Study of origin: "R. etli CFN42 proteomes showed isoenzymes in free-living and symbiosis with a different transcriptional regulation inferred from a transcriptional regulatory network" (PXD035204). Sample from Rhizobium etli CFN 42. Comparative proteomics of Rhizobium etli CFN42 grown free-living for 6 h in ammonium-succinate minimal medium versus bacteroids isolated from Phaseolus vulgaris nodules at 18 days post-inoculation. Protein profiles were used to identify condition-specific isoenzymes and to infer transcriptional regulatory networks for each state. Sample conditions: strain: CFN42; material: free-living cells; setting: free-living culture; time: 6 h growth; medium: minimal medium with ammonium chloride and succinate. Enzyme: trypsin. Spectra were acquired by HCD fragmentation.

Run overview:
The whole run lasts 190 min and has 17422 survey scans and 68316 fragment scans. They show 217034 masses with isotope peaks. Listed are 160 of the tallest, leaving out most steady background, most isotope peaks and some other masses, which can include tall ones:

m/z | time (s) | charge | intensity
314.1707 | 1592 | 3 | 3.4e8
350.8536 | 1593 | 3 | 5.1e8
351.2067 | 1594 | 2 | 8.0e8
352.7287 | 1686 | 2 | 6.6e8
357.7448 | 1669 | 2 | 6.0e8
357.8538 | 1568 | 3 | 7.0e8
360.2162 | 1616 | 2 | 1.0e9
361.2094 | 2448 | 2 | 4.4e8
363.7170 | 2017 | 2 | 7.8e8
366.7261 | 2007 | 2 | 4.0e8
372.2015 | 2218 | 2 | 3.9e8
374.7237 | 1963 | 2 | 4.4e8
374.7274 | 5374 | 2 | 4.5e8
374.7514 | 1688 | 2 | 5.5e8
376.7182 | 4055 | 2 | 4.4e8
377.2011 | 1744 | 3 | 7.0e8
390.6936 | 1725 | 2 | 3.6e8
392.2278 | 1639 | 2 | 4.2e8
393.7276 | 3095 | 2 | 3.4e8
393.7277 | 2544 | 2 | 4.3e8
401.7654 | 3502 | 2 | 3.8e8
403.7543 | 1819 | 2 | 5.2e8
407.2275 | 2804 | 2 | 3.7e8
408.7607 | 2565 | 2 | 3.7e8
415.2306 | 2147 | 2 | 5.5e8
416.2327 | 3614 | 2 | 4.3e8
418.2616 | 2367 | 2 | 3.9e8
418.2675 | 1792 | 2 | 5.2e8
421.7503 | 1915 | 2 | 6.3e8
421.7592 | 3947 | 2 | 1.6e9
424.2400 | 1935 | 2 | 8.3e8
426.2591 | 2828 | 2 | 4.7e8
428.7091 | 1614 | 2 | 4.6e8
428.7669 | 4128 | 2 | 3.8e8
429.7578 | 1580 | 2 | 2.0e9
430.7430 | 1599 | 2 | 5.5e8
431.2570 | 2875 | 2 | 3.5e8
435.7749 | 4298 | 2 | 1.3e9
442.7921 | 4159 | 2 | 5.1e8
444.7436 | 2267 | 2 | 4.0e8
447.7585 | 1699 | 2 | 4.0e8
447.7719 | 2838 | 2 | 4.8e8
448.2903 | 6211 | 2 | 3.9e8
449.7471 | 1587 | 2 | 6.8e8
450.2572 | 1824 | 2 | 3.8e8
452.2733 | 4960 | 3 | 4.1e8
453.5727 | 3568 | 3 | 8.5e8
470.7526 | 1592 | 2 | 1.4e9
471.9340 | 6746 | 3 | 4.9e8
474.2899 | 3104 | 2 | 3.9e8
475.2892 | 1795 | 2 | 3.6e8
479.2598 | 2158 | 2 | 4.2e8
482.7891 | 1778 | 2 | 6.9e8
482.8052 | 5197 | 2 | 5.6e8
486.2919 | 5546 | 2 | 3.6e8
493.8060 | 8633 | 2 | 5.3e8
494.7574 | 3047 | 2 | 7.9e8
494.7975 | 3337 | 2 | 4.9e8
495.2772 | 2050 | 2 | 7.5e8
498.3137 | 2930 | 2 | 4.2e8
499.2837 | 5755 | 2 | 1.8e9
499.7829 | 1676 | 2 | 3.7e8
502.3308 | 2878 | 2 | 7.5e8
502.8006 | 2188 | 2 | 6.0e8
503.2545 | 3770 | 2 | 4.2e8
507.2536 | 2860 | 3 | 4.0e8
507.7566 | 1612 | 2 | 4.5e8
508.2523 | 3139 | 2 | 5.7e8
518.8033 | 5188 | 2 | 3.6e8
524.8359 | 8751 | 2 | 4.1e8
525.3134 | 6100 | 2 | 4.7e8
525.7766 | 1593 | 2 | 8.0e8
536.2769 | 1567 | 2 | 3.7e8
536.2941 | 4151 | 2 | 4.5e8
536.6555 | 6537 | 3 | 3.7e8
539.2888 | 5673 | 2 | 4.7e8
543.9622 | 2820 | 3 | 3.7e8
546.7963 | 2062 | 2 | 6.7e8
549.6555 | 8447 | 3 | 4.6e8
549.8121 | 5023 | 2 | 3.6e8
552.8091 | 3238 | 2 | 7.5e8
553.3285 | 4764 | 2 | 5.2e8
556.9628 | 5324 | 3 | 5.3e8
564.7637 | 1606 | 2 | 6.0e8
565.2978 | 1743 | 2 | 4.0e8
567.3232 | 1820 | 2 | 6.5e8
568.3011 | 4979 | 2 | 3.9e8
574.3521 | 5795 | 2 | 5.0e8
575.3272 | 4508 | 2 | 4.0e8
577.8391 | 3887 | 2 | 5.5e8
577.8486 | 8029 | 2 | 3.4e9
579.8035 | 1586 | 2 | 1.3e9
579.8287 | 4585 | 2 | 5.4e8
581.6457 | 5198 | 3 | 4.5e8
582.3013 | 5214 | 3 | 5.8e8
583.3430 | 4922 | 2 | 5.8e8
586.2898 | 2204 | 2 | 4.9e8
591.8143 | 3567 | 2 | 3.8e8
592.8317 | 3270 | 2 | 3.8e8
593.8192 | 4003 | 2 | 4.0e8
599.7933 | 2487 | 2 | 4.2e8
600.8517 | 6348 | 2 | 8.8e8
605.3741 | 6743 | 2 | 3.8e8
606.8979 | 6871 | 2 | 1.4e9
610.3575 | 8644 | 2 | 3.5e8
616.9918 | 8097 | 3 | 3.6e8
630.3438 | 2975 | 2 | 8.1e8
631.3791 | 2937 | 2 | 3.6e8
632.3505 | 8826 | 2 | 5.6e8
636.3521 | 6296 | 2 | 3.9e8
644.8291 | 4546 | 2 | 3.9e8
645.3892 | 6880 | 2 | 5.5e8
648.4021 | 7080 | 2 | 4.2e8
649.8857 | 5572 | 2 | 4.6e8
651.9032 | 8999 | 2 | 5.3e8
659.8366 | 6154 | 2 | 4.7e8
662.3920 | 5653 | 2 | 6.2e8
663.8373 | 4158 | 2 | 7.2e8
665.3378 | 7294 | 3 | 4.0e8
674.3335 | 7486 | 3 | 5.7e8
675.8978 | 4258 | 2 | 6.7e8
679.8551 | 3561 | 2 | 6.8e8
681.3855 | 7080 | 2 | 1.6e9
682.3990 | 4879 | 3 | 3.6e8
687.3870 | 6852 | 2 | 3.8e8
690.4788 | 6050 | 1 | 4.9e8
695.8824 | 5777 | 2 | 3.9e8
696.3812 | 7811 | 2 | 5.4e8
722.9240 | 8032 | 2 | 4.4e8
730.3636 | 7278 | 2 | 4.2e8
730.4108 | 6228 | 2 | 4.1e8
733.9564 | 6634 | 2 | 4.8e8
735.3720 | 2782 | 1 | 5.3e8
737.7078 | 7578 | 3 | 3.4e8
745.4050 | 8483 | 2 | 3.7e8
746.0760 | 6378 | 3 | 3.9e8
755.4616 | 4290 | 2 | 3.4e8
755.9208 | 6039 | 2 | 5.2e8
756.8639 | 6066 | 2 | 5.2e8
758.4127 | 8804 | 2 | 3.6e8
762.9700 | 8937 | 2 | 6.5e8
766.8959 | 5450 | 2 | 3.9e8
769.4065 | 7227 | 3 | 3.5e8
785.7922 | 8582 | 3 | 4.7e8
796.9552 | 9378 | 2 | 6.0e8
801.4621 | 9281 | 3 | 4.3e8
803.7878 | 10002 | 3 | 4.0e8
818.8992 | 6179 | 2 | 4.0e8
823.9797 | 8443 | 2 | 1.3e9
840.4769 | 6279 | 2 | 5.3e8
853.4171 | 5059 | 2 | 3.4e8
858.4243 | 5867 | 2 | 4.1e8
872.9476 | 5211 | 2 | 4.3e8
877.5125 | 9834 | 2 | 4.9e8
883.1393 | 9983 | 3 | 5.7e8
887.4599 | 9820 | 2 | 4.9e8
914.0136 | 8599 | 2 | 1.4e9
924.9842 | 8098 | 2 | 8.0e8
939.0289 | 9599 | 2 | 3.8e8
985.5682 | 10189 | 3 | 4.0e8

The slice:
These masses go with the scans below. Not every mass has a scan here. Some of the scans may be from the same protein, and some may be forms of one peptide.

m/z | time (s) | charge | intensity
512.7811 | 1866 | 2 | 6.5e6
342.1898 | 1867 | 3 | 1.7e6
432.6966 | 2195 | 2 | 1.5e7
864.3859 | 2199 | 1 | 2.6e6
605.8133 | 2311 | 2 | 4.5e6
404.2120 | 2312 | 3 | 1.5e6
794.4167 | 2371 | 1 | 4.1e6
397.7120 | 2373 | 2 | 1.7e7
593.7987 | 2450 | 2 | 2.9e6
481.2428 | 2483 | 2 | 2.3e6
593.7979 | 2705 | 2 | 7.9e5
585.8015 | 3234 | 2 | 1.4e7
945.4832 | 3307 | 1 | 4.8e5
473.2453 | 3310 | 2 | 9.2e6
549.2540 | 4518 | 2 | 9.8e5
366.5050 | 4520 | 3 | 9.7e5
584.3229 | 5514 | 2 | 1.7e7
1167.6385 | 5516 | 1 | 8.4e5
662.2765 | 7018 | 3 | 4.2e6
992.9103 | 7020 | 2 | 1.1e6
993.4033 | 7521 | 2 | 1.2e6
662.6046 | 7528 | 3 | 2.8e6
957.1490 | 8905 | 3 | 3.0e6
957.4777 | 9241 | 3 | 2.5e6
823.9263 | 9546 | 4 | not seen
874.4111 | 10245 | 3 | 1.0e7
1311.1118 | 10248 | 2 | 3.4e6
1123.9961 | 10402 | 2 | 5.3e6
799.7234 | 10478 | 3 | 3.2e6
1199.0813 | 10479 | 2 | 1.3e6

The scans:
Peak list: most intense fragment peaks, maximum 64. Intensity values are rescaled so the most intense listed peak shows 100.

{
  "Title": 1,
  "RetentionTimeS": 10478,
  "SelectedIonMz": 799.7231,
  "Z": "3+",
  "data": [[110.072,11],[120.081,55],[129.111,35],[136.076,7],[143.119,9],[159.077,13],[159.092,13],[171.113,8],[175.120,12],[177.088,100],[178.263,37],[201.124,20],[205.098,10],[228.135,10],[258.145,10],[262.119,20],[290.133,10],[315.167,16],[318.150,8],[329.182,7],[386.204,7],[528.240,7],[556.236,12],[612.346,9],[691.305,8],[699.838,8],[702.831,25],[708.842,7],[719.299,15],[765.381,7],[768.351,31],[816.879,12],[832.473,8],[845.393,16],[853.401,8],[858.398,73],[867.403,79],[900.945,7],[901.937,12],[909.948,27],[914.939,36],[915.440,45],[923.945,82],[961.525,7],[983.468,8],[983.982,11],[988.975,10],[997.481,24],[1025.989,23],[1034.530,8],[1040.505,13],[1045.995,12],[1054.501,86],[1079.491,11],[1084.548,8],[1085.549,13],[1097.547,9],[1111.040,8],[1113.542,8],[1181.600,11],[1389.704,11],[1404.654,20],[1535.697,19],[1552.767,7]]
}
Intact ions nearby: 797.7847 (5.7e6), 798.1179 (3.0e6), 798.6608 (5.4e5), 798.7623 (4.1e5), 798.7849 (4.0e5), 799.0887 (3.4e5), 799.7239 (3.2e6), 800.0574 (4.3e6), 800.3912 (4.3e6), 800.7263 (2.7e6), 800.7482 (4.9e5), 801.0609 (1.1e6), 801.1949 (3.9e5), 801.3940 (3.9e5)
Interpretation: WMTHYGFRPLDMPTLFGGLSA
Assignment confidence: secure
Could also be: -
Protein: Phenylalanine--tRNA ligase alpha subunit (pheS, Q2KDK0)
Ions assigned: 110.07 [imm(H)], 120.08 [imm(F)], 136.08 [imm(Y)], 143.12 [GL-CO internal], 159.08 [y2-H2O], 159.09 [imm(W)], 171.11 [GL internal], 177.09 [y2], 201.12 [LS internal], 205.10 [GF internal], 228.14 [GGL internal], 258.15 [GLS internal], 262.12 [FGG internal], 290.13 [a2], 315.17 [GGLS internal], 329.18 [y4-H2O], 386.20 [y5-H2O], 528.24 [a4], 556.24 [b4], 691.31 [a5], 702.83 [b11++], 719.30 [b5], 768.35 [b12++], 816.88 [b13++], 858.40 [b14-H2O++], 867.40 [b14++], 914.94 [b15-H2O++], 915.44 [b15-NH3++], 923.95 [b15++], 988.98 [b16-NH3++], 997.48 [b16++], 1025.99 [b17++], 1046.00 [b18-NH3++], 1054.50 [b18++], 1079.49 [b8], 1111.04 [b19++], 1404.65 [b11], 1535.70 [b12]

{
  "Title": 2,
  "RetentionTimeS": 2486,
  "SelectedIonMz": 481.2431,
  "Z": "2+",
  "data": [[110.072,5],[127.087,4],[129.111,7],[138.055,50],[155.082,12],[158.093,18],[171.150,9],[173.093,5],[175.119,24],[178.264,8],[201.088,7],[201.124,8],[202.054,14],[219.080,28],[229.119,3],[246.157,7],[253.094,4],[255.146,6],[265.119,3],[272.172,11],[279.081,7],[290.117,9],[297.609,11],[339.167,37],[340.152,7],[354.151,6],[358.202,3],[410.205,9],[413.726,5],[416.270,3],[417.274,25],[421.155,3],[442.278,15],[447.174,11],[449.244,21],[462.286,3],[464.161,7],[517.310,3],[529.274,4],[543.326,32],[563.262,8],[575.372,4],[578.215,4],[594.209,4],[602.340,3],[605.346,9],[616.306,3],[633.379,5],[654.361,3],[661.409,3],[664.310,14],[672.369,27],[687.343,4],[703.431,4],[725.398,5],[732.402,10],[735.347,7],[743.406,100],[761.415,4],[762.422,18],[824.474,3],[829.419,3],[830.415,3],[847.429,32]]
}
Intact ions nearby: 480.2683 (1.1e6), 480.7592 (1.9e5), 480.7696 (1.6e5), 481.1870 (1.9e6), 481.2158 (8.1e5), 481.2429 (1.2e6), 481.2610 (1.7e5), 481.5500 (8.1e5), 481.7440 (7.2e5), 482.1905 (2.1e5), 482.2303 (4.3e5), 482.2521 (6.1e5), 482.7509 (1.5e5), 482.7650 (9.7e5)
Interpretation: AM[Oxidation]AETGLPR
Assignment confidence: secure
Could also be: -
Protein: Probable aldehyde dehydrogenase protein (RHE_PF00534, Q2JYB3)
Ions assigned: 155.08 [b2-CH4SO], 158.09 [y1-NH3], 175.12 [y1], 219.08 [b2], 255.15 [y2-NH3], 272.17 [y2], 290.12 [b3], 442.28 [y4], 449.24 [p-CH4SO++], 543.33 [y5], 654.36 [y6-H2O], 672.37 [y6], 725.40 [y7-H2O], 743.41 [y7]

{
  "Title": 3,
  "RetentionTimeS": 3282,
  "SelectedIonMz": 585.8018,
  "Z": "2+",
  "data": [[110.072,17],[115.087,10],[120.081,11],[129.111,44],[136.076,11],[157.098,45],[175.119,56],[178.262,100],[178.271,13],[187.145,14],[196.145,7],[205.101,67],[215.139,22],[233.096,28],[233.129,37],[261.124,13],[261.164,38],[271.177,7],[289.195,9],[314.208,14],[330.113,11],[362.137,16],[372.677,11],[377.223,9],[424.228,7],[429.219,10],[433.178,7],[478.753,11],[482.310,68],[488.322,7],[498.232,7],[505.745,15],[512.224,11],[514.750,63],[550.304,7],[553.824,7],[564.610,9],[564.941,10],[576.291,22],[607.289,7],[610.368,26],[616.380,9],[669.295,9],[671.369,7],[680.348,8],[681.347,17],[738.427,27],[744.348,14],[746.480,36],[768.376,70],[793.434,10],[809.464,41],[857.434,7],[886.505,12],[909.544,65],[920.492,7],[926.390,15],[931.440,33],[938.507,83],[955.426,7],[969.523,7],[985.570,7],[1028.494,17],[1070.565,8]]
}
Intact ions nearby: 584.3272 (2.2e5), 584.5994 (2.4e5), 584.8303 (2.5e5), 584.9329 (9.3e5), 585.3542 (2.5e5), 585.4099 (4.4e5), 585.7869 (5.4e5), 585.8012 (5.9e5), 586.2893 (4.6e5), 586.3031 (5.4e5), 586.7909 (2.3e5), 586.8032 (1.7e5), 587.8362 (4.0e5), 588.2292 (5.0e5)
Interpretation: TMEAQQPPIR
Assignment confidence: secure
Could also be: -
Protein: Phenylalanine--tRNA ligase alpha subunit (pheS, Q2KDK0)
Ions assigned: 175.12 [y1], 205.10 [a2], 233.10 [b2], 271.18 [y2-NH3], 362.14 [b3], 433.18 [b4], 482.31 [y4], 610.37 [y5], 738.43 [y6], 809.46 [y7], 920.49 [y8-H2O], 938.51 [y8]

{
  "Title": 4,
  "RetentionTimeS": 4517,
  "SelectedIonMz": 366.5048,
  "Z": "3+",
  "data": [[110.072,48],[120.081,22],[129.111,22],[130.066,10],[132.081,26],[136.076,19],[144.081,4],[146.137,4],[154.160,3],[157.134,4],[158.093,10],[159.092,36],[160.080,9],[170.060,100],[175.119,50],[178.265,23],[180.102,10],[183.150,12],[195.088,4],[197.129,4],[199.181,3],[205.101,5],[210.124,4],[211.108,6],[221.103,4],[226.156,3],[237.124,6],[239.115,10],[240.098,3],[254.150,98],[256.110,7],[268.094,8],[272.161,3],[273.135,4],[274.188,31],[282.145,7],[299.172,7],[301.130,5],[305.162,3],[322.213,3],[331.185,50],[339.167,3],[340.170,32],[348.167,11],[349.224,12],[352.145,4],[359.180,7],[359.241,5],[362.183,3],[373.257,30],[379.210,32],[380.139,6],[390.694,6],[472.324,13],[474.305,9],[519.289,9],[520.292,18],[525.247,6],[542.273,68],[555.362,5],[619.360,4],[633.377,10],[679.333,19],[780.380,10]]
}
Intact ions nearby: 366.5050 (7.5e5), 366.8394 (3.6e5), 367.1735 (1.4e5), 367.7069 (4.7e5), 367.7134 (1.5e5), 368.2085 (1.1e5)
Interpretation: WMTHYGFR
Assignment confidence: secure
Could also be: -
Protein: Phenylalanine--tRNA ligase alpha subunit (pheS, Q2KDK0)
Ions assigned: 110.07 [imm(H)], 120.08 [imm(F)], 136.08 [imm(Y)], 158.09 [y1-NH3], 159.09 [imm(W)], 175.12 [y1], 305.16 [y2-NH3], 340.17 [y5++], 362.18 [y3-NH3], 379.21 [y3], 390.69 [y6++], 525.25 [y4-NH3], 542.27 [y4], 679.33 [y5], 780.38 [y6]

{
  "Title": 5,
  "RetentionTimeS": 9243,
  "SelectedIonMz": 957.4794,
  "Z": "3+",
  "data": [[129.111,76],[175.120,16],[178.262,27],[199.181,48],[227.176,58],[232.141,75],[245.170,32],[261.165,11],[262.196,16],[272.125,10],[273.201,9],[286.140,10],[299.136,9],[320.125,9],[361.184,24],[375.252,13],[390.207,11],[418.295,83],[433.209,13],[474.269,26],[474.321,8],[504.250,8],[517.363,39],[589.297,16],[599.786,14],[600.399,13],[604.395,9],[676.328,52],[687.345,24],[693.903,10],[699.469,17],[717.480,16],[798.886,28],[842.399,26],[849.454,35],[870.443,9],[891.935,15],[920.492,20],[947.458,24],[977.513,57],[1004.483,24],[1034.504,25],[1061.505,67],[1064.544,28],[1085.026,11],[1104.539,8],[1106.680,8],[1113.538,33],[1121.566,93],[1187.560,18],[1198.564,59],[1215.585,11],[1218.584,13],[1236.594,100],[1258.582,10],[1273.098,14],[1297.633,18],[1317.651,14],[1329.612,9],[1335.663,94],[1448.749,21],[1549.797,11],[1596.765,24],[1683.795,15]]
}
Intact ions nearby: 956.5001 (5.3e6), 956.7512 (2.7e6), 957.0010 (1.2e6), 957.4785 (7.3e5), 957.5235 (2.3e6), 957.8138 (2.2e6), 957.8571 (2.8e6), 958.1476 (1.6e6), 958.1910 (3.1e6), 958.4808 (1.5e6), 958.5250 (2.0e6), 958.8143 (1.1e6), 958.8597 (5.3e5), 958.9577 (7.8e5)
Interpretation: LLVN[Deamidated]GFGTGVEVSPAMVHGGPYPATADGR
Assignment confidence: probable
Could also be: -
Protein: Probable aldehyde dehydrogenase protein (RHE_PF00534, Q2JYB3)
Ions assigned: 175.12 [y1], 199.18 [a2], 227.18 [b2], 232.14 [y2], 272.13 [VN[Deamidated]G internal], 286.14 [GVE internal], 320.13 [N[Deamidated]GF internal], 433.21 [YPAT internal], 599.79 [y12++], 687.35 [y7], 798.89 [y16++], 842.40 [y17++], 891.94 [y18++], 947.46 [y9], 1004.48 [y10], 1034.50 [y21++], 1061.51 [y11], 1085.03 [y22++], 1104.54 [y23-H2O++], 1113.54 [y23++], 1198.56 [y12], 1215.59 [y25++], 1273.10 [y26++], 1297.63 [y13], 1596.77 [y16], 1683.80 [y17]

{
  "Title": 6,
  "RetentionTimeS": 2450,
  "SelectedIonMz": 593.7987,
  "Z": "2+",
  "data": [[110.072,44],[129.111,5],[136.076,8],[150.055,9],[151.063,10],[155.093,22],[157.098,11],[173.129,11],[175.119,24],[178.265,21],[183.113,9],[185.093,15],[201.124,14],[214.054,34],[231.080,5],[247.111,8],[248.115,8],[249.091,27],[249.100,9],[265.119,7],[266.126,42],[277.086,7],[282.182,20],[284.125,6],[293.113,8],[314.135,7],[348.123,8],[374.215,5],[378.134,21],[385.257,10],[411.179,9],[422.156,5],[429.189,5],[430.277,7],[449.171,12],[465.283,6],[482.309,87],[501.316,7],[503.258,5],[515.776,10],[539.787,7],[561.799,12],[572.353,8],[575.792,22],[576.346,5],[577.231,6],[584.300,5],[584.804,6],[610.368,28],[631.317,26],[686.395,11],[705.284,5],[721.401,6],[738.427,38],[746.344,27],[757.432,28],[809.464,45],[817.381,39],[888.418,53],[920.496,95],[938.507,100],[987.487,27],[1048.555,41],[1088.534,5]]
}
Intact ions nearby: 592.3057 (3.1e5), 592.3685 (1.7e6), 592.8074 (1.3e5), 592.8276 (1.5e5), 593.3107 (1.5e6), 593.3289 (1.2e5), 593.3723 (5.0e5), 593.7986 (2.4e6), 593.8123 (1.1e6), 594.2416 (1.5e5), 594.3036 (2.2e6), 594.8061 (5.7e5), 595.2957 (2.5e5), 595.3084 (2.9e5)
Against scan 3, this peptide measures about 15.99 Da heavier. Shared peaks include that scan's y1, y4, y5, y6, y7 and y8. Moved by the same mass: that scan's b2 to 249.09, b3 to 378.13, b4 to 449.17.
Interpretation: TM[Oxidation]EAQQPPIR
Assignment confidence: secure
Could also be: -
Protein: Phenylalanine--tRNA ligase alpha subunit (pheS, Q2KDK0)
Ions assigned: 175.12 [y1], 185.09 [b2-CH4SO], 231.08 [b2-H2O], 249.09 [b2], 277.09 [M[Oxidation]E internal], 314.14 [b3-CH4SO], 348.12 [M[Oxidation]EA internal], 378.13 [b3], 385.26 [y3], 449.17 [b4], 465.28 [y4-NH3], 482.31 [y4], 561.80 [p-CH4SO++], 577.23 [b5], 610.37 [y5], 705.28 [b6], 721.40 [y6-NH3], 738.43 [y6], 809.46 [y7], 920.50 [y8-H2O], 938.51 [y8]
Looks chimeric with: VTVAADGAEAQR (2+), giving 201.12 [b2], 374.22 [y3], 503.26 [y4], 631.32 [y6], 746.34 [y7], 817.38 [y8], 888.42 [y9], 987.49 [y10], 1088.53 [y11]

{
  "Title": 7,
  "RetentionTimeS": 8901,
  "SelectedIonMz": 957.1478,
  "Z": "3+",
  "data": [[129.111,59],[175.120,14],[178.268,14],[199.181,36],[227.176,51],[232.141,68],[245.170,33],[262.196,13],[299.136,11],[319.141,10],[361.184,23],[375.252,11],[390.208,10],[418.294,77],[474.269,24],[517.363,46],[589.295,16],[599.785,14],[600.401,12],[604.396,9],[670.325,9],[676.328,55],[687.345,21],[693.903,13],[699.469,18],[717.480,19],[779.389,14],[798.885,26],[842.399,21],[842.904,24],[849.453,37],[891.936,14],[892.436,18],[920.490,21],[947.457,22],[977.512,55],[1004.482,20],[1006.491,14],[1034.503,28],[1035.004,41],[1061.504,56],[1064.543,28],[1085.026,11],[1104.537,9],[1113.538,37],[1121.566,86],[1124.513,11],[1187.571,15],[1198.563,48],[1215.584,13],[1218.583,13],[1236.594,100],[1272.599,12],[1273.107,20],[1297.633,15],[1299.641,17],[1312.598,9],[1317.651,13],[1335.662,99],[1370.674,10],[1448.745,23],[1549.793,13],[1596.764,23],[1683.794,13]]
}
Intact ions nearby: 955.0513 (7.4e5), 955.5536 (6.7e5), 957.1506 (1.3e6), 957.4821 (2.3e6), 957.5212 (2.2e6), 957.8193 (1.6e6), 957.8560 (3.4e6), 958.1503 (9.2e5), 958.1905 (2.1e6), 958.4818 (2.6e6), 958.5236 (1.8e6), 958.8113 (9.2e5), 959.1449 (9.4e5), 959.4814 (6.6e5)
Relative to scan 5, this peptide measures about 0.99 Da lighter. The peaks in common include that scan's y16++, y17, y17++, y18++, y21++, y22++, y23++ and y25++. Shifted by that mass, divided by the ion's charge: that scan's y26++ to 1272.60.
Interpretation: LLVNGFGTGVEVSPAMVHGGPYPATADGR
Assignment confidence: secure
Could also be: -
Protein: Probable aldehyde dehydrogenase protein (RHE_PF00534, Q2JYB3)
Ions assigned: 175.12 [y1], 199.18 [a2], 227.18 [b2], 232.14 [y2], 319.14 [NGF internal], 599.79 [y12++], 687.35 [y7], 798.89 [y16++], 842.40 [y17++], 842.90 [y17++ isotope], 891.94 [y18++], 892.44 [y18++ isotope], 947.46 [y9], 1004.48 [y10], 1034.50 [y21++], 1035.00 [y21++ isotope], 1061.50 [y11], 1085.03 [y22++], 1104.54 [y23-H2O++], 1113.54 [y23++], 1198.56 [y12], 1215.58 [y25++], 1272.60 [y26++], 1273.11 [y26++ isotope], 1297.63 [y13], 1596.76 [y16], 1683.79 [y17]

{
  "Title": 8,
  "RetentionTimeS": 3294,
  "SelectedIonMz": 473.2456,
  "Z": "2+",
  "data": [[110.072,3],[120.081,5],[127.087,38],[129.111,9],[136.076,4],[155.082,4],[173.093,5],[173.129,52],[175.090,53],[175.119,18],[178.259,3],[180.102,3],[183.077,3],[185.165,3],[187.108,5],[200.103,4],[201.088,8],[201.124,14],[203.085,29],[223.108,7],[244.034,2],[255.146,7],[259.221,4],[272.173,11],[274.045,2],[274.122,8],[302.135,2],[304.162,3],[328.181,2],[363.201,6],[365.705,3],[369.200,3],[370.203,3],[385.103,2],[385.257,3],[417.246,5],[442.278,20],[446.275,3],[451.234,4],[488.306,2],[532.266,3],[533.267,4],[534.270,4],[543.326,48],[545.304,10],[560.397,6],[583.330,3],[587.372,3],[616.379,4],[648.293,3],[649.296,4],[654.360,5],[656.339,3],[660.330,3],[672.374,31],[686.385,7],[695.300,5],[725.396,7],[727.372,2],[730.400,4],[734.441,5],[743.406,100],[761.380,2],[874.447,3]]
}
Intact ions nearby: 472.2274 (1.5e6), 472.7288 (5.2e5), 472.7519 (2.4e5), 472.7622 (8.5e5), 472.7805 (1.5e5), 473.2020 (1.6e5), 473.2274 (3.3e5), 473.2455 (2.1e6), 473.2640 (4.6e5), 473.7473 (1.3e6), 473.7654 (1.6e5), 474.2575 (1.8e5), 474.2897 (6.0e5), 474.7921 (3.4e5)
Against scan 2, the neutral mass is about 16.00 Da lighter. Shared peaks include that scan's y1, y2, y4, y5, y6 and y7. Moved by the same mass: that scan's b2 to 203.09, b3 to 274.12.
Interpretation: AMAETGLPR
Assignment confidence: secure
Could also be: -
Protein: Probable aldehyde dehydrogenase protein (RHE_PF00534, Q2JYB3)
Ions assigned: 173.09 [AE-CO internal], 175.09 [a2], 175.12 [y1], 183.08 [AE-H2O internal], 201.09 [AE internal], 203.09 [b2], 255.15 [y2-NH3], 272.17 [y2], 274.12 [b3], 302.14 [AET internal], 363.20 [y7-H2O++], 385.26 [y3], 442.28 [y4], 543.33 [y5], 654.36 [y6-H2O], 672.37 [y6], 725.40 [y7-H2O], 743.41 [y7], 874.45 [y8]

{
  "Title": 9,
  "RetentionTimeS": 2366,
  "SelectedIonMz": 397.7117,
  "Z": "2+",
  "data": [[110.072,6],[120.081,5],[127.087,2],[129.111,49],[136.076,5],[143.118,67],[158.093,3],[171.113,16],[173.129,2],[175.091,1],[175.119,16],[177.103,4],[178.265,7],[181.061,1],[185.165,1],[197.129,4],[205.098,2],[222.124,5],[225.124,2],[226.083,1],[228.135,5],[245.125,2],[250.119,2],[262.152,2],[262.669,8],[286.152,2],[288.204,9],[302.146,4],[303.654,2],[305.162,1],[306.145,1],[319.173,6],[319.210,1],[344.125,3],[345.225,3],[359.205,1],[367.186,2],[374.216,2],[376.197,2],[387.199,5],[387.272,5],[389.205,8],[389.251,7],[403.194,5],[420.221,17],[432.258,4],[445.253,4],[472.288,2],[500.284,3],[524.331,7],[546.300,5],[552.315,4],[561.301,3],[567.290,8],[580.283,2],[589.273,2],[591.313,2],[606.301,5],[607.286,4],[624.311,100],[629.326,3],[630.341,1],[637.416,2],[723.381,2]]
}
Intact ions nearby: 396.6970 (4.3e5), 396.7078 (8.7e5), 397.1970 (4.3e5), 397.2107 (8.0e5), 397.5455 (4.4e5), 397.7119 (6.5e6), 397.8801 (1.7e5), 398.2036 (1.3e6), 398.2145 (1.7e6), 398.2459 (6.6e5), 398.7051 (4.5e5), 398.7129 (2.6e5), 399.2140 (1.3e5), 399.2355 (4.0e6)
Interpretation: AVGFTGSR
Assignment confidence: secure
Could also be: -
Protein: Probable aldehyde dehydrogenase protein (RHE_PF00534, Q2JYB3)
Ions assigned: 120.08 [imm(F)], 143.12 [a2], 158.09 [y1-NH3], 171.11 [b2], 175.12 [y1], 177.10 [GF-CO internal], 205.10 [GF internal], 228.14 [b3], 245.13 [y2-NH3], 262.15 [y2], 302.15 [y3-NH3], 303.65 [y6-H2O++], 306.15 [GFT internal], 319.17 [y3], 403.19 [y4-NH3], 420.22 [y4], 567.29 [y5], 606.30 [y6-H2O], 607.29 [y6-NH3], 624.31 [y6], 723.38 [y7]

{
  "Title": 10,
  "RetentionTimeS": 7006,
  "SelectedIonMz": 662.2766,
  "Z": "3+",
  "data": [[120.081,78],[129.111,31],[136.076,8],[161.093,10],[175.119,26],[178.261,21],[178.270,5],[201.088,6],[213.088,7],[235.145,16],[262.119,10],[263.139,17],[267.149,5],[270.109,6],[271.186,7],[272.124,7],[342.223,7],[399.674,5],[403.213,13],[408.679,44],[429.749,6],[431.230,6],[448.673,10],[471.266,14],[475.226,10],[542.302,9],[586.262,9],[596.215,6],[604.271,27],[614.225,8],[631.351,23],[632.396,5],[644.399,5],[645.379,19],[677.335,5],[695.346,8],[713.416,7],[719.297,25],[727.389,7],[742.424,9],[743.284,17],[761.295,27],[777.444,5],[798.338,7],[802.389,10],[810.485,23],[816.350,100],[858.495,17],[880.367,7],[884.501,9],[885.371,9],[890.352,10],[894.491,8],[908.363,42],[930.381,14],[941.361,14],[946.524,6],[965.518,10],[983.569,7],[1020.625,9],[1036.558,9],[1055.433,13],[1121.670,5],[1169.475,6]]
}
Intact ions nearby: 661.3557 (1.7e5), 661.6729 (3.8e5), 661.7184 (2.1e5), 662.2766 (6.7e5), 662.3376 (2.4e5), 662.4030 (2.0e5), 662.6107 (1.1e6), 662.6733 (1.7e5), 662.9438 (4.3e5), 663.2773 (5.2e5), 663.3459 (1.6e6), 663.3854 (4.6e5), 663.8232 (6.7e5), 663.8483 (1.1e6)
Interpretation: EMHDTFFFNPDENGER
Assignment confidence: secure
Could also be: -
Protein: Phenylalanine--tRNA ligase alpha subunit (pheS, Q2KDK0)
Ions assigned: 120.08 [imm(F)], 175.12 [y1], 213.09 [PD internal], 262.12 [FN internal], 399.67 [y7-H2O++], 408.68 [y7++], 475.23 [y4], 586.26 [y5-H2O], 596.22 [b5-H2O], 604.27 [y5], 614.23 [b5], 719.30 [y6], 743.28 [b6-H2O], 761.30 [b6], 798.34 [y7-H2O], 816.35 [y7], 880.37 [a7], 890.35 [b7-H2O], 908.36 [b7], 1055.43 [b8], 1169.48 [b9]

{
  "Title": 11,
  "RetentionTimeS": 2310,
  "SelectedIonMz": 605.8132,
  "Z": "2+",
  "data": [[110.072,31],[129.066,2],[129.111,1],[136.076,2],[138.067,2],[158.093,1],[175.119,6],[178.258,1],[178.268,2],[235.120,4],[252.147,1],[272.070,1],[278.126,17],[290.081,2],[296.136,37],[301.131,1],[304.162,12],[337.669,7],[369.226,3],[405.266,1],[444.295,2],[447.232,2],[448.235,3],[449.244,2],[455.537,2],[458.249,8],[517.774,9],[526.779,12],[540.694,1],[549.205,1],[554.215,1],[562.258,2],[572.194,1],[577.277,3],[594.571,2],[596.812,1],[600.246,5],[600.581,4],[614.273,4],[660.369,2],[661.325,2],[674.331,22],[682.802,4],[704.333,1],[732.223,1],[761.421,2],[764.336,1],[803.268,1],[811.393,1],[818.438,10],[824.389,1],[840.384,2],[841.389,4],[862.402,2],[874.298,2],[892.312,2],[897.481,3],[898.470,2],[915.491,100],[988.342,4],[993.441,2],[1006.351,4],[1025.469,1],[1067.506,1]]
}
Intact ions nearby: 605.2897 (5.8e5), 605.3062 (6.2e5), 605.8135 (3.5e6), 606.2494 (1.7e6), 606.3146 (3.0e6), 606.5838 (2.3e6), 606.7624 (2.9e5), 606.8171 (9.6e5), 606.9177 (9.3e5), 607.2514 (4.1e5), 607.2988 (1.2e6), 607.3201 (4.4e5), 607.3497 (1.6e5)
Interpretation: SAHPGTSELVGR
Assignment confidence: secure
Could also be: -
Protein: Probable aldehyde dehydrogenase protein (RHE_PF00534, Q2JYB3)
Ions assigned: 110.07 [imm(H)], 158.09 [y1-NH3], 175.12 [y1], 235.12 [HP internal], 278.13 [b3-H2O], 296.14 [b3], 444.30 [y4], 449.24 [y9-H2O++], 458.25 [y9++], 517.77 [y10-H2O++], 526.78 [y10++], 596.81 [p-H2O++], 660.37 [y6], 761.42 [y7], 818.44 [y8], 862.40 [b9-H2O], 897.48 [y9-H2O], 898.47 [y9-NH3], 915.49 [y9]

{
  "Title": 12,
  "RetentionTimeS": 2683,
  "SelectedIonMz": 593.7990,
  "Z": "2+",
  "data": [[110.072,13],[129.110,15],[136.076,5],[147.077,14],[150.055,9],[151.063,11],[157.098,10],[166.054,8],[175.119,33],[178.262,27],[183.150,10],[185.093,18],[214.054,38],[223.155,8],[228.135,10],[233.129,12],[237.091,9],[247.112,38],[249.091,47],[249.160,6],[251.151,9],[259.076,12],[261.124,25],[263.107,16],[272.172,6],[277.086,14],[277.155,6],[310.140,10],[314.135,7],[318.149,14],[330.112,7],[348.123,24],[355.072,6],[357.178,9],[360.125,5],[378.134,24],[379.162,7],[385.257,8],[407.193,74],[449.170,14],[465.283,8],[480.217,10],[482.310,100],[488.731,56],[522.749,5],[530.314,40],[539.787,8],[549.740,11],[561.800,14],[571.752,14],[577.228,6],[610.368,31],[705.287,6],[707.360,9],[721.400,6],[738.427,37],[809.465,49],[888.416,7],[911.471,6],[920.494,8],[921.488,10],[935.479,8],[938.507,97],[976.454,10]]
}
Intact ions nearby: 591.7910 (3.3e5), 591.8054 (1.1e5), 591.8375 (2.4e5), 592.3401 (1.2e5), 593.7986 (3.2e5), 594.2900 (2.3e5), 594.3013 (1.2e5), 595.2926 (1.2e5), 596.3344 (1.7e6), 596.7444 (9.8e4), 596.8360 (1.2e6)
Same precursor as scan 6, but 4 min later. Shared peaks include that scan's b6, y1, y3, y4, y5, y6, y7 and y8.
Interpretation: TM[Oxidation]EAQQPPIR
Assignment confidence: secure
Could also be: -
Protein: Phenylalanine--tRNA ligase alpha subunit (pheS, Q2KDK0)
Ions assigned: 175.12 [y1], 185.09 [b2-CH4SO], 249.09 [b2], 259.08 [M[Oxidation]E-H2O internal], 277.09 [M[Oxidation]E internal], 314.14 [b3-CH4SO], 330.11 [M[Oxidation]EA-H2O internal], 348.12 [M[Oxidation]EA internal], 360.13 [b3-H2O], 378.13 [b3], 385.26 [y3], 449.17 [b4], 465.28 [y4-NH3], 482.31 [y4], 561.80 [p-CH4SO++], 577.23 [b5], 610.37 [y5], 705.29 [b6], 721.40 [y6-NH3], 738.43 [y6], 809.47 [y7], 920.49 [y8-H2O], 921.49 [y8-NH3], 938.51 [y8]

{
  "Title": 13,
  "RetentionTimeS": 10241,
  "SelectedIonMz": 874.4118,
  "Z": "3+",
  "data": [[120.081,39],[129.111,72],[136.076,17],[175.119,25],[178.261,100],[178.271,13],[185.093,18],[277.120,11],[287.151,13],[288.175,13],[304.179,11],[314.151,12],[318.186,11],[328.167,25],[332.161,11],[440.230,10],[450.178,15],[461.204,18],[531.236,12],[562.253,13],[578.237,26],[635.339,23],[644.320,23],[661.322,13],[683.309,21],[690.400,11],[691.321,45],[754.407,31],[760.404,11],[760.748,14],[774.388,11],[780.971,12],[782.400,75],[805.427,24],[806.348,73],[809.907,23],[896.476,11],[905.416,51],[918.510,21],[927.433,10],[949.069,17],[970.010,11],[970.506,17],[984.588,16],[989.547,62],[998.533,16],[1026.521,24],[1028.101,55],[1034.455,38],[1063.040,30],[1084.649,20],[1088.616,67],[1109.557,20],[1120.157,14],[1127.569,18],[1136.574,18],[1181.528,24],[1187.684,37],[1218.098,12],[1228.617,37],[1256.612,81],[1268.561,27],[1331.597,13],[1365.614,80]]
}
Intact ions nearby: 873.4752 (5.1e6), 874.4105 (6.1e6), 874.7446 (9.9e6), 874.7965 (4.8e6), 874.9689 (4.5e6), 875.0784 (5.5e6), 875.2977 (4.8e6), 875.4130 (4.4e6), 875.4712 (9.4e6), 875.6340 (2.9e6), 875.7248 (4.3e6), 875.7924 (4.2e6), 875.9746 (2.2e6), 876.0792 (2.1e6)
Interpretation: FRPSFFPFTEPSFEVDIQC[Carbamidomethyl]DR
Assignment confidence: secure
Could also be: -
Protein: Phenylalanine--tRNA ligase alpha subunit (pheS, Q2KDK0)
Ions assigned: 120.08 [imm(F)], 175.12 [y1], 185.09 [PS internal], 277.12 [FE internal], 287.15 [b2-NH3], 304.18 [b2], 314.15 [PSF-H2O internal], 332.16 [PSF internal], 440.23 [b7++], 450.18 [y3], 461.20 [EPSF internal], 578.24 [y4], 683.31 [y11++], 691.32 [y5], 754.41 [a6], 782.40 [b6], 806.35 [y6], 905.42 [y7], 998.53 [a8], 1026.52 [b8], 1034.46 [y8], 1109.56 [b9-H2O], 1127.57 [b9], 1181.53 [y9], 1228.62 [a10], 1256.61 [b10], 1268.56 [y10], 1365.61 [y11]

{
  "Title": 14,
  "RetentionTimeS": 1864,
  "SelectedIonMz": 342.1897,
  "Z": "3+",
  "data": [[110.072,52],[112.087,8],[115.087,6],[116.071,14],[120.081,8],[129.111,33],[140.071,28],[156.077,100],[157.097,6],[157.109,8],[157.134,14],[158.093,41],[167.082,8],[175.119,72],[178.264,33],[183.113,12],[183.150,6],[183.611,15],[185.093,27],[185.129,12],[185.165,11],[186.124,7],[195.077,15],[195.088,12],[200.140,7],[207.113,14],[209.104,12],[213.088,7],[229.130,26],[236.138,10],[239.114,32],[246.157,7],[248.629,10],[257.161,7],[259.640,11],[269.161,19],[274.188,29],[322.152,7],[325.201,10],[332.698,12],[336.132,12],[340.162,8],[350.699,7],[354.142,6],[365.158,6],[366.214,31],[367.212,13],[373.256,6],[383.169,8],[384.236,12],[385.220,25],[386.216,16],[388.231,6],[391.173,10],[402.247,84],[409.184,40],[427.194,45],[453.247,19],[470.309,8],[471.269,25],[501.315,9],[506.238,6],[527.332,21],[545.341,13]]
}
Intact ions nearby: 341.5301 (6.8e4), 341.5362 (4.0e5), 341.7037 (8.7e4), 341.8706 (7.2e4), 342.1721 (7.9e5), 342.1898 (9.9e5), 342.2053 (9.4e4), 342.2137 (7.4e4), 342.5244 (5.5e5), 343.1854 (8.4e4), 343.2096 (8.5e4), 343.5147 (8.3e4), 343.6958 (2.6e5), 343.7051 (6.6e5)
Interpretation: THTSPVQVR
Assignment confidence: secure
Could also be: -
Protein: Phenylalanine--tRNA ligase alpha subunit (pheS, Q2KDK0)
Ions assigned: 110.07 [imm(H)], 112.09 [imm(R-NH3)], 157.11 [y1-H2O], 158.09 [y1-NH3], 175.12 [y1], 239.11 [b2], 257.16 [y2-NH3], 274.19 [y2], 322.15 [b3-H2O], 340.16 [b3], 384.24 [y3-H2O], 385.22 [y3-NH3], 402.25 [y3], 409.18 [b4-H2O], 427.19 [b4], 453.25 [y8-H2O++], 501.32 [y4], 506.24 [b5-H2O]

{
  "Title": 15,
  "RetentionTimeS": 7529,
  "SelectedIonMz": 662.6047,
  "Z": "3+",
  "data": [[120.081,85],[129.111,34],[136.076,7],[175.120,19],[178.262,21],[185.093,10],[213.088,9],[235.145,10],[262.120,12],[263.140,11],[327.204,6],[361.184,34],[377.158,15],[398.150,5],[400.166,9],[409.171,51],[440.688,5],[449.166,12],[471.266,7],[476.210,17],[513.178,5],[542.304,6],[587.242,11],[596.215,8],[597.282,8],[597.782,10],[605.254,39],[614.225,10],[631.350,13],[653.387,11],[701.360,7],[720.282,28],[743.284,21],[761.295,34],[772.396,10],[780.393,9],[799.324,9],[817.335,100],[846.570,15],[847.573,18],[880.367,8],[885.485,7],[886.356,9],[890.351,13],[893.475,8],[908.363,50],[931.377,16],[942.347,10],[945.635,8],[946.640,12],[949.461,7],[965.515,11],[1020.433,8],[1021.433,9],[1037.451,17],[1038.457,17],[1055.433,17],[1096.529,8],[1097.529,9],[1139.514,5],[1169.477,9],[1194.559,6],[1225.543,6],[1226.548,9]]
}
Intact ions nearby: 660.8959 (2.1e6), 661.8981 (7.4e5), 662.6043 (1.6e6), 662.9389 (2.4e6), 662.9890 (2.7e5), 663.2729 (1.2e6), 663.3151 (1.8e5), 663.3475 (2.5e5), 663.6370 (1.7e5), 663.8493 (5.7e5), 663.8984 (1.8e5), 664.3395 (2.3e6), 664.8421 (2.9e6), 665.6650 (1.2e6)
Relative to scan 10, this peptide measures about 0.98 Da heavier. The peaks in common include scan 10's b5, b6, b7, b8, b9 and y1. Moved by the same mass, divided by the ion's charge: that scan's y4 to 476.21, y5 to 605.25, y6 to 720.28, y7 to 817.34, y7++ to 409.17.
Interpretation: EMHDTFFFNPDEN[Deamidated]GER
Assignment confidence: secure
Could also be: -
Protein: Phenylalanine--tRNA ligase alpha subunit (pheS, Q2KDK0)
Ions assigned: 120.08 [imm(F)], 175.12 [y1], 185.09 [PD-CO internal], 213.09 [PD internal], 262.12 [FN internal], 361.18 [y3], 398.15 [b3], 400.17 [y7-H2O++], 409.17 [y7++], 476.21 [y4], 513.18 [b4], 587.24 [y5-H2O], 596.22 [b5-H2O], 605.25 [y5], 614.23 [b5], 720.28 [y6], 743.28 [b6-H2O], 761.30 [b6], 799.32 [y7-H2O], 817.34 [y7], 880.37 [a7], 890.35 [b7-H2O], 908.36 [b7], 931.38 [y8], 1055.43 [b8], 1169.48 [b9]

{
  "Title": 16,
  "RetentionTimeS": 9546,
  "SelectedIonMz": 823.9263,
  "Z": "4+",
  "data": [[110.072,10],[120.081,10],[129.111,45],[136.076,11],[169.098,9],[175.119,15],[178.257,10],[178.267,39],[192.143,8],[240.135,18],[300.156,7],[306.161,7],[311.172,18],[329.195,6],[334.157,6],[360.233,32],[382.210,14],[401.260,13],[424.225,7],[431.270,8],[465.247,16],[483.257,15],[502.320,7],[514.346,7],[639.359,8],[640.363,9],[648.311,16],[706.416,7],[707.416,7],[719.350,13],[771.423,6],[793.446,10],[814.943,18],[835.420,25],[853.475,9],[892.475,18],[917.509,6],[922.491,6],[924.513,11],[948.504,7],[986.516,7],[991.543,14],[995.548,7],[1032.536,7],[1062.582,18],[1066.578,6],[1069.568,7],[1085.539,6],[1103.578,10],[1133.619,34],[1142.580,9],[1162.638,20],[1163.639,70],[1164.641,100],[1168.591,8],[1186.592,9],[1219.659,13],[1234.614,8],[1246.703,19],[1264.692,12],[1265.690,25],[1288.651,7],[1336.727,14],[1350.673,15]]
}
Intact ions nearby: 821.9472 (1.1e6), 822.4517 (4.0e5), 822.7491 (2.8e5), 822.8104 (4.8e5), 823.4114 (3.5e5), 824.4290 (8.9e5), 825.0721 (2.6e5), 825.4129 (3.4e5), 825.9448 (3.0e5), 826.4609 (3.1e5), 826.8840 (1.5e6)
Interpretation: no confident match

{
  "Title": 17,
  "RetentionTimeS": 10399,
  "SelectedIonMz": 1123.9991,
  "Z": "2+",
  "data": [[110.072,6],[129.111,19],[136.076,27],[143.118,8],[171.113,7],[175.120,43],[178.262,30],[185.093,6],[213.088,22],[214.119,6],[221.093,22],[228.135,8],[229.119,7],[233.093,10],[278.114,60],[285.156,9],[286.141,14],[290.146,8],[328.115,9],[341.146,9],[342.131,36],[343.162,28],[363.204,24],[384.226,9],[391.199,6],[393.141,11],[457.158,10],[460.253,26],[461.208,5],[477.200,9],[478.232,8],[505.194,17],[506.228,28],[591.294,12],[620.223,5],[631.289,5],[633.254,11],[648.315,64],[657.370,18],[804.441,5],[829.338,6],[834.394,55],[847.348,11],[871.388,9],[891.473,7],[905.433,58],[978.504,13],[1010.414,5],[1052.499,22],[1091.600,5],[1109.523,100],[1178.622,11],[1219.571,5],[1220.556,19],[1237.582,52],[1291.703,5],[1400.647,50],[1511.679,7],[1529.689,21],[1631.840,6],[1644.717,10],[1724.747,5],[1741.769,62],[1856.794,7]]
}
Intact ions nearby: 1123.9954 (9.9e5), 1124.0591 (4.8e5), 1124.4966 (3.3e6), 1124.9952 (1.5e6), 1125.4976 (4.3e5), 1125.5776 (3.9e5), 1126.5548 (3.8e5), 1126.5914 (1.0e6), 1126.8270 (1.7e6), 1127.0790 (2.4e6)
Interpretation: YGGLDPDEYQGFAWGMGLDR
Assignment confidence: secure
Could also be: -
Protein: Phenylalanine--tRNA ligase alpha subunit (pheS, Q2KDK0)
Ions assigned: 136.08 [imm(Y)], 143.12 [GL-CO internal], 171.11 [GL internal], 175.12 [y1], 185.09 [DP-CO internal], 213.09 [DP internal], 221.09 [b2], 228.14 [GGL internal], 229.12 [LD internal], 278.11 [b3], 286.14 [GLD internal], 290.15 [y2], 328.12 [DPD internal], 342.13 [PDE internal], 343.16 [GGLD internal], 363.20 [a4], 391.20 [b4], 457.16 [DPDE internal], 460.25 [y4], 478.23 [a5], 505.19 [PDEY internal], 506.23 [b5], 591.29 [y5], 631.29 [y6-NH3], 633.25 [PDEYQ internal], 648.32 [y6], 829.34 [b8-H2O], 834.39 [y7], 847.35 [b8], 871.39 [y15++], 905.43 [y8], 1010.41 [b9], 1052.50 [y9], 1109.52 [y10], 1219.57 [y11-H2O], 1220.56 [y11-NH3], 1237.58 [y11], 1400.65 [y12], 1511.68 [y13-H2O], 1529.69 [y13], 1644.72 [y14], 1724.75 [y15-NH3], 1741.77 [y15], 1856.79 [y16]
Looks chimeric with: NVAVIVSGPGAEATLAAGC[Carbamidomethyl]PQDLSLSSFPVGAASR (3+), giving 214.12 [b2], 285.16 [b3], 384.23 [b4], 657.37 [y7], 804.44 [y8], 891.47 [y9], 978.50 [y10], 1178.62 [y12], 1291.70 [y13], 1631.84 [y16]

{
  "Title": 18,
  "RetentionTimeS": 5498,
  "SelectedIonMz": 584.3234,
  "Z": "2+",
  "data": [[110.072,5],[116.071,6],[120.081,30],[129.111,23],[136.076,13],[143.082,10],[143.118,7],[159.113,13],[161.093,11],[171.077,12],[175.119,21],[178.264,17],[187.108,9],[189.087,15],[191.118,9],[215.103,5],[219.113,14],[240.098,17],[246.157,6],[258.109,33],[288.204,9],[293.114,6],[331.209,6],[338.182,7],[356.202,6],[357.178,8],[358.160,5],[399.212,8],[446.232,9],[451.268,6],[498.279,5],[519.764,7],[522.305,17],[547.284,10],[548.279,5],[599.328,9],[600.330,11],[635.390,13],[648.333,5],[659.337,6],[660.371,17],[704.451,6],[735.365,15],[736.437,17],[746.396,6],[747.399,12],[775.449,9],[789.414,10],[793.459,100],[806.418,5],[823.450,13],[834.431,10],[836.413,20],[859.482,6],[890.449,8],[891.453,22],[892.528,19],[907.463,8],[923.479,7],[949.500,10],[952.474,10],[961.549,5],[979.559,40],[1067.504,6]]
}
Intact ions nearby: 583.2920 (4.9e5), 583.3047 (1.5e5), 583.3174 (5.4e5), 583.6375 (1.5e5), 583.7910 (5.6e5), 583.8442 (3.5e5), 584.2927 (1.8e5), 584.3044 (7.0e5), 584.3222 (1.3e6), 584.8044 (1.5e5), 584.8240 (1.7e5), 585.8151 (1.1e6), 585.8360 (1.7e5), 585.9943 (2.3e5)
Interpretation: STSVGTLAIYR
Assignment confidence: secure
Could also be: -
Protein: Probable aldehyde dehydrogenase protein (RHE_PF00534, Q2JYB3)
Ions assigned: 136.08 [imm(Y)], 159.11 [SV-CO internal], 161.09 [a2], 171.08 [b2-H2O], 175.12 [y1], 187.11 [SV internal], 189.09 [b2], 258.11 [b3-H2O], 338.18 [y2], 357.18 [b4-H2O], 451.27 [y3], 522.31 [y4], 635.39 [y5], 736.44 [y6], 775.45 [y7-H2O], 793.46 [y7], 892.53 [y8], 961.55 [y9-H2O], 979.56 [y9]

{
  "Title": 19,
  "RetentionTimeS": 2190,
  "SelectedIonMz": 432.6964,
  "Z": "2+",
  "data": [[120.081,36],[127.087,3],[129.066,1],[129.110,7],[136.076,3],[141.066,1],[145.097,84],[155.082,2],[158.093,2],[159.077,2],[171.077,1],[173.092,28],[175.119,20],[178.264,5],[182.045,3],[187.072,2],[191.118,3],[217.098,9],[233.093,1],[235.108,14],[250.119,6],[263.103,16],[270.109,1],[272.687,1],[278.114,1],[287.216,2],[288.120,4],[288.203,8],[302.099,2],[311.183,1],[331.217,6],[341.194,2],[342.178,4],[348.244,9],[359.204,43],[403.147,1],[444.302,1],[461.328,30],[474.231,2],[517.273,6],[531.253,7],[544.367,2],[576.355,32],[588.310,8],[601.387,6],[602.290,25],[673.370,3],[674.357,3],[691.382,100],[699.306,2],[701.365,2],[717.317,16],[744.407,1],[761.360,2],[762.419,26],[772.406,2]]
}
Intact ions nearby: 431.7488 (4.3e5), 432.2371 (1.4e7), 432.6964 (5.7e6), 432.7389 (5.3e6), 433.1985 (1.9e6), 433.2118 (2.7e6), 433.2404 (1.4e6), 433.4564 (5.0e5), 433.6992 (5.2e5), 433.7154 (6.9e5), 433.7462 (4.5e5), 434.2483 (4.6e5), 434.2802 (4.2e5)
Interpretation: FDAGDPSR
Assignment confidence: secure
Could also be: -
Protein: Probable aldehyde dehydrogenase protein (RHE_PF00534, Q2JYB3)
Ions assigned: 120.08 [imm(F)], 158.09 [y1-NH3], 175.12 [y1], 235.11 [a2], 263.10 [b2], 270.11 [GDP internal], 341.19 [y3-H2O], 342.18 [y3-NH3], 359.20 [y3], 474.23 [y4], 531.25 [y5], 602.29 [y6], 699.31 [y7-H2O], 717.32 [y7]

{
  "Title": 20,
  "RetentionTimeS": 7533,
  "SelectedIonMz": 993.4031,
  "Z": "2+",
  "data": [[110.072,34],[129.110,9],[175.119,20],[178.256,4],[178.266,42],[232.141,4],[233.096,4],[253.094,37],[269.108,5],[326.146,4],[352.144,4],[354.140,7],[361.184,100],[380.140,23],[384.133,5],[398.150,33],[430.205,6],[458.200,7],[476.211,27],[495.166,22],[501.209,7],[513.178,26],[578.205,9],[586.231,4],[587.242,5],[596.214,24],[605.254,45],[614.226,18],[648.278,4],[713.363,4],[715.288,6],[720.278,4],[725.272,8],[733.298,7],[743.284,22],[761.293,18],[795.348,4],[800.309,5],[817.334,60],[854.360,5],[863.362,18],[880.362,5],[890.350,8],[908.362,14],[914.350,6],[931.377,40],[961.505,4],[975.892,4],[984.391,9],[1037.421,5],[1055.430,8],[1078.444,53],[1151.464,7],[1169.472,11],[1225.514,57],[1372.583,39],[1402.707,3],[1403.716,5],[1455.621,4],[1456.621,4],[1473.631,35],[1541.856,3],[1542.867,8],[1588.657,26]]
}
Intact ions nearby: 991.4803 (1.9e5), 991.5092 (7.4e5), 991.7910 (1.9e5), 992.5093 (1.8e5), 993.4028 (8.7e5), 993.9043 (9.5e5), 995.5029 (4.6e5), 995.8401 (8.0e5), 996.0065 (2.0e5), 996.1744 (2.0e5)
Same neutral mass as scan 15, at another charge and at about the same time. Recurring here: that scan's b9, y1, y3, y4, y5, y6, y7 and y8.
Interpretation: EMHDTFFFNPDEN[Deamidated]GER
Assignment confidence: secure
Could also be: -
Protein: Phenylalanine--tRNA ligase alpha subunit (pheS, Q2KDK0)
Ions assigned: 110.07 [imm(H)], 175.12 [y1], 233.10 [a2], 253.09 [HD internal], 269.11 [MH internal], 354.14 [HDT internal], 361.18 [y3], 380.14 [b3-H2O], 384.13 [MHD internal], 398.15 [b3], 458.20 [y4-H2O], 476.21 [y4], 495.17 [b4-H2O], 501.21 [HDTF internal], 513.18 [b4], 586.23 [a5], 587.24 [y5-H2O], 596.21 [b5-H2O], 605.25 [y5], 614.23 [b5], 720.28 [y6], 733.30 [a6], 743.28 [b6-H2O], 761.29 [b6], 800.31 [y7-NH3], 817.33 [y7], 854.36 [y14-H2O++], 863.36 [y14++], 880.36 [a7], 890.35 [b7-H2O], 908.36 [b7], 914.35 [y8-NH3], 931.38 [y8], 984.39 [p-H2O++], 1037.42 [b8-H2O], 1055.43 [b8], 1078.44 [y9], 1151.46 [b9-H2O], 1169.47 [b9], 1225.51 [y10], 1372.58 [y11], 1455.62 [y12-H2O], 1456.62 [y12-H2O isotope], 1473.63 [y12], 1588.66 [y13]

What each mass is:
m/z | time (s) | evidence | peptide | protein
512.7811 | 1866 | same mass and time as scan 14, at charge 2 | THTSPVQVR | pheS
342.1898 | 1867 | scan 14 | THTSPVQVR | pheS
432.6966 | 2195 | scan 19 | FDAGDPSR | Probable aldehyde dehydrogenase protein (Q2JYB3)
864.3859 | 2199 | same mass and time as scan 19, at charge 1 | FDAGDPSR | Probable aldehyde dehydrogenase protein (Q2JYB3)
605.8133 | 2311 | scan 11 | SAHPGTSELVGR | Probable aldehyde dehydrogenase protein (Q2JYB3)
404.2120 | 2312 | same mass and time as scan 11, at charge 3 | SAHPGTSELVGR | Probable aldehyde dehydrogenase protein (Q2JYB3)
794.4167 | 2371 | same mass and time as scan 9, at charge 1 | AVGFTGSR | Probable aldehyde dehydrogenase protein (Q2JYB3)
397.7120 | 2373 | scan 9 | AVGFTGSR | Probable aldehyde dehydrogenase protein (Q2JYB3)
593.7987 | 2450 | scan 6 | TM[Oxidation]EAQQPPIR | pheS
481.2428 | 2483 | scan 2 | AM[Oxidation]AETGLPR | Probable aldehyde dehydrogenase protein (Q2JYB3)
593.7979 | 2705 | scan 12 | TM[Oxidation]EAQQPPIR | pheS
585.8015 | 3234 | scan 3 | TMEAQQPPIR | pheS
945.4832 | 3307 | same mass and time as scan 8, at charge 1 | AMAETGLPR | Probable aldehyde dehydrogenase protein (Q2JYB3)
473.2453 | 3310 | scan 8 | AMAETGLPR | Probable aldehyde dehydrogenase protein (Q2JYB3)
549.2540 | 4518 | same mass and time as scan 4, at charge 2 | WMTHYGFR | pheS
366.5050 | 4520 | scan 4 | WMTHYGFR | pheS
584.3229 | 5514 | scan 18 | STSVGTLAIYR | Probable aldehyde dehydrogenase protein (Q2JYB3)
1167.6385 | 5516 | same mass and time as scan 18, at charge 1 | STSVGTLAIYR | Probable aldehyde dehydrogenase protein (Q2JYB3)
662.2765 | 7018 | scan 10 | EMHDTFFFNPDENGER | pheS
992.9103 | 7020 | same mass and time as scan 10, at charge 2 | EMHDTFFFNPDENGER | pheS
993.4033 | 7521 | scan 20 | EMHDTFFFNPDEN[Deamidated]GER | pheS
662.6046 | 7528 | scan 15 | EMHDTFFFNPDEN[Deamidated]GER | pheS
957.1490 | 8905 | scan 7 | LLVNGFGTGVEVSPAMVHGGPYPATADGR | Probable aldehyde dehydrogenase protein (Q2JYB3)
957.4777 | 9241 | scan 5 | LLVN[Deamidated]GFGTGVEVSPAMVHGGPYPATADGR | Probable aldehyde dehydrogenase protein (Q2JYB3)
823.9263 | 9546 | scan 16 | unknown | -
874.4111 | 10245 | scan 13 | FRPSFFPFTEPSFEVDIQC[Carbamidomethyl]DR | pheS
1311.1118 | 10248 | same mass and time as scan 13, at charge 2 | FRPSFFPFTEPSFEVDIQC[Carbamidomethyl]DR | pheS
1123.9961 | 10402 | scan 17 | YGGLDPDEYQGFAWGMGLDR | pheS
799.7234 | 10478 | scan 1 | WMTHYGFRPLDMPTLFGGLSA | pheS
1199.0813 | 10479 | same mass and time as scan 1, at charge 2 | WMTHYGFRPLDMPTLFGGLSA | pheS

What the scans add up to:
- Scans 1, 3, 4, 6, 10, 12, 13, 14, 15, 17 and 20: 7 peptides of Phenylalanine--tRNA ligase alpha subunit (pheS, Q2KDK0). These scans cover residues 155-170, 175-193, 251-271, 300-319 and 340-360 of its 360 residues.
- Scans 2, 5, 7, 8, 9, 11, 18 and 19: 6 peptides of Probable aldehyde dehydrogenase protein (RHE_PF00534, Q2JYB3). These scans cover residues 88-96, 127-134, 187-198, 236-243 and 448-487 of its 507 residues.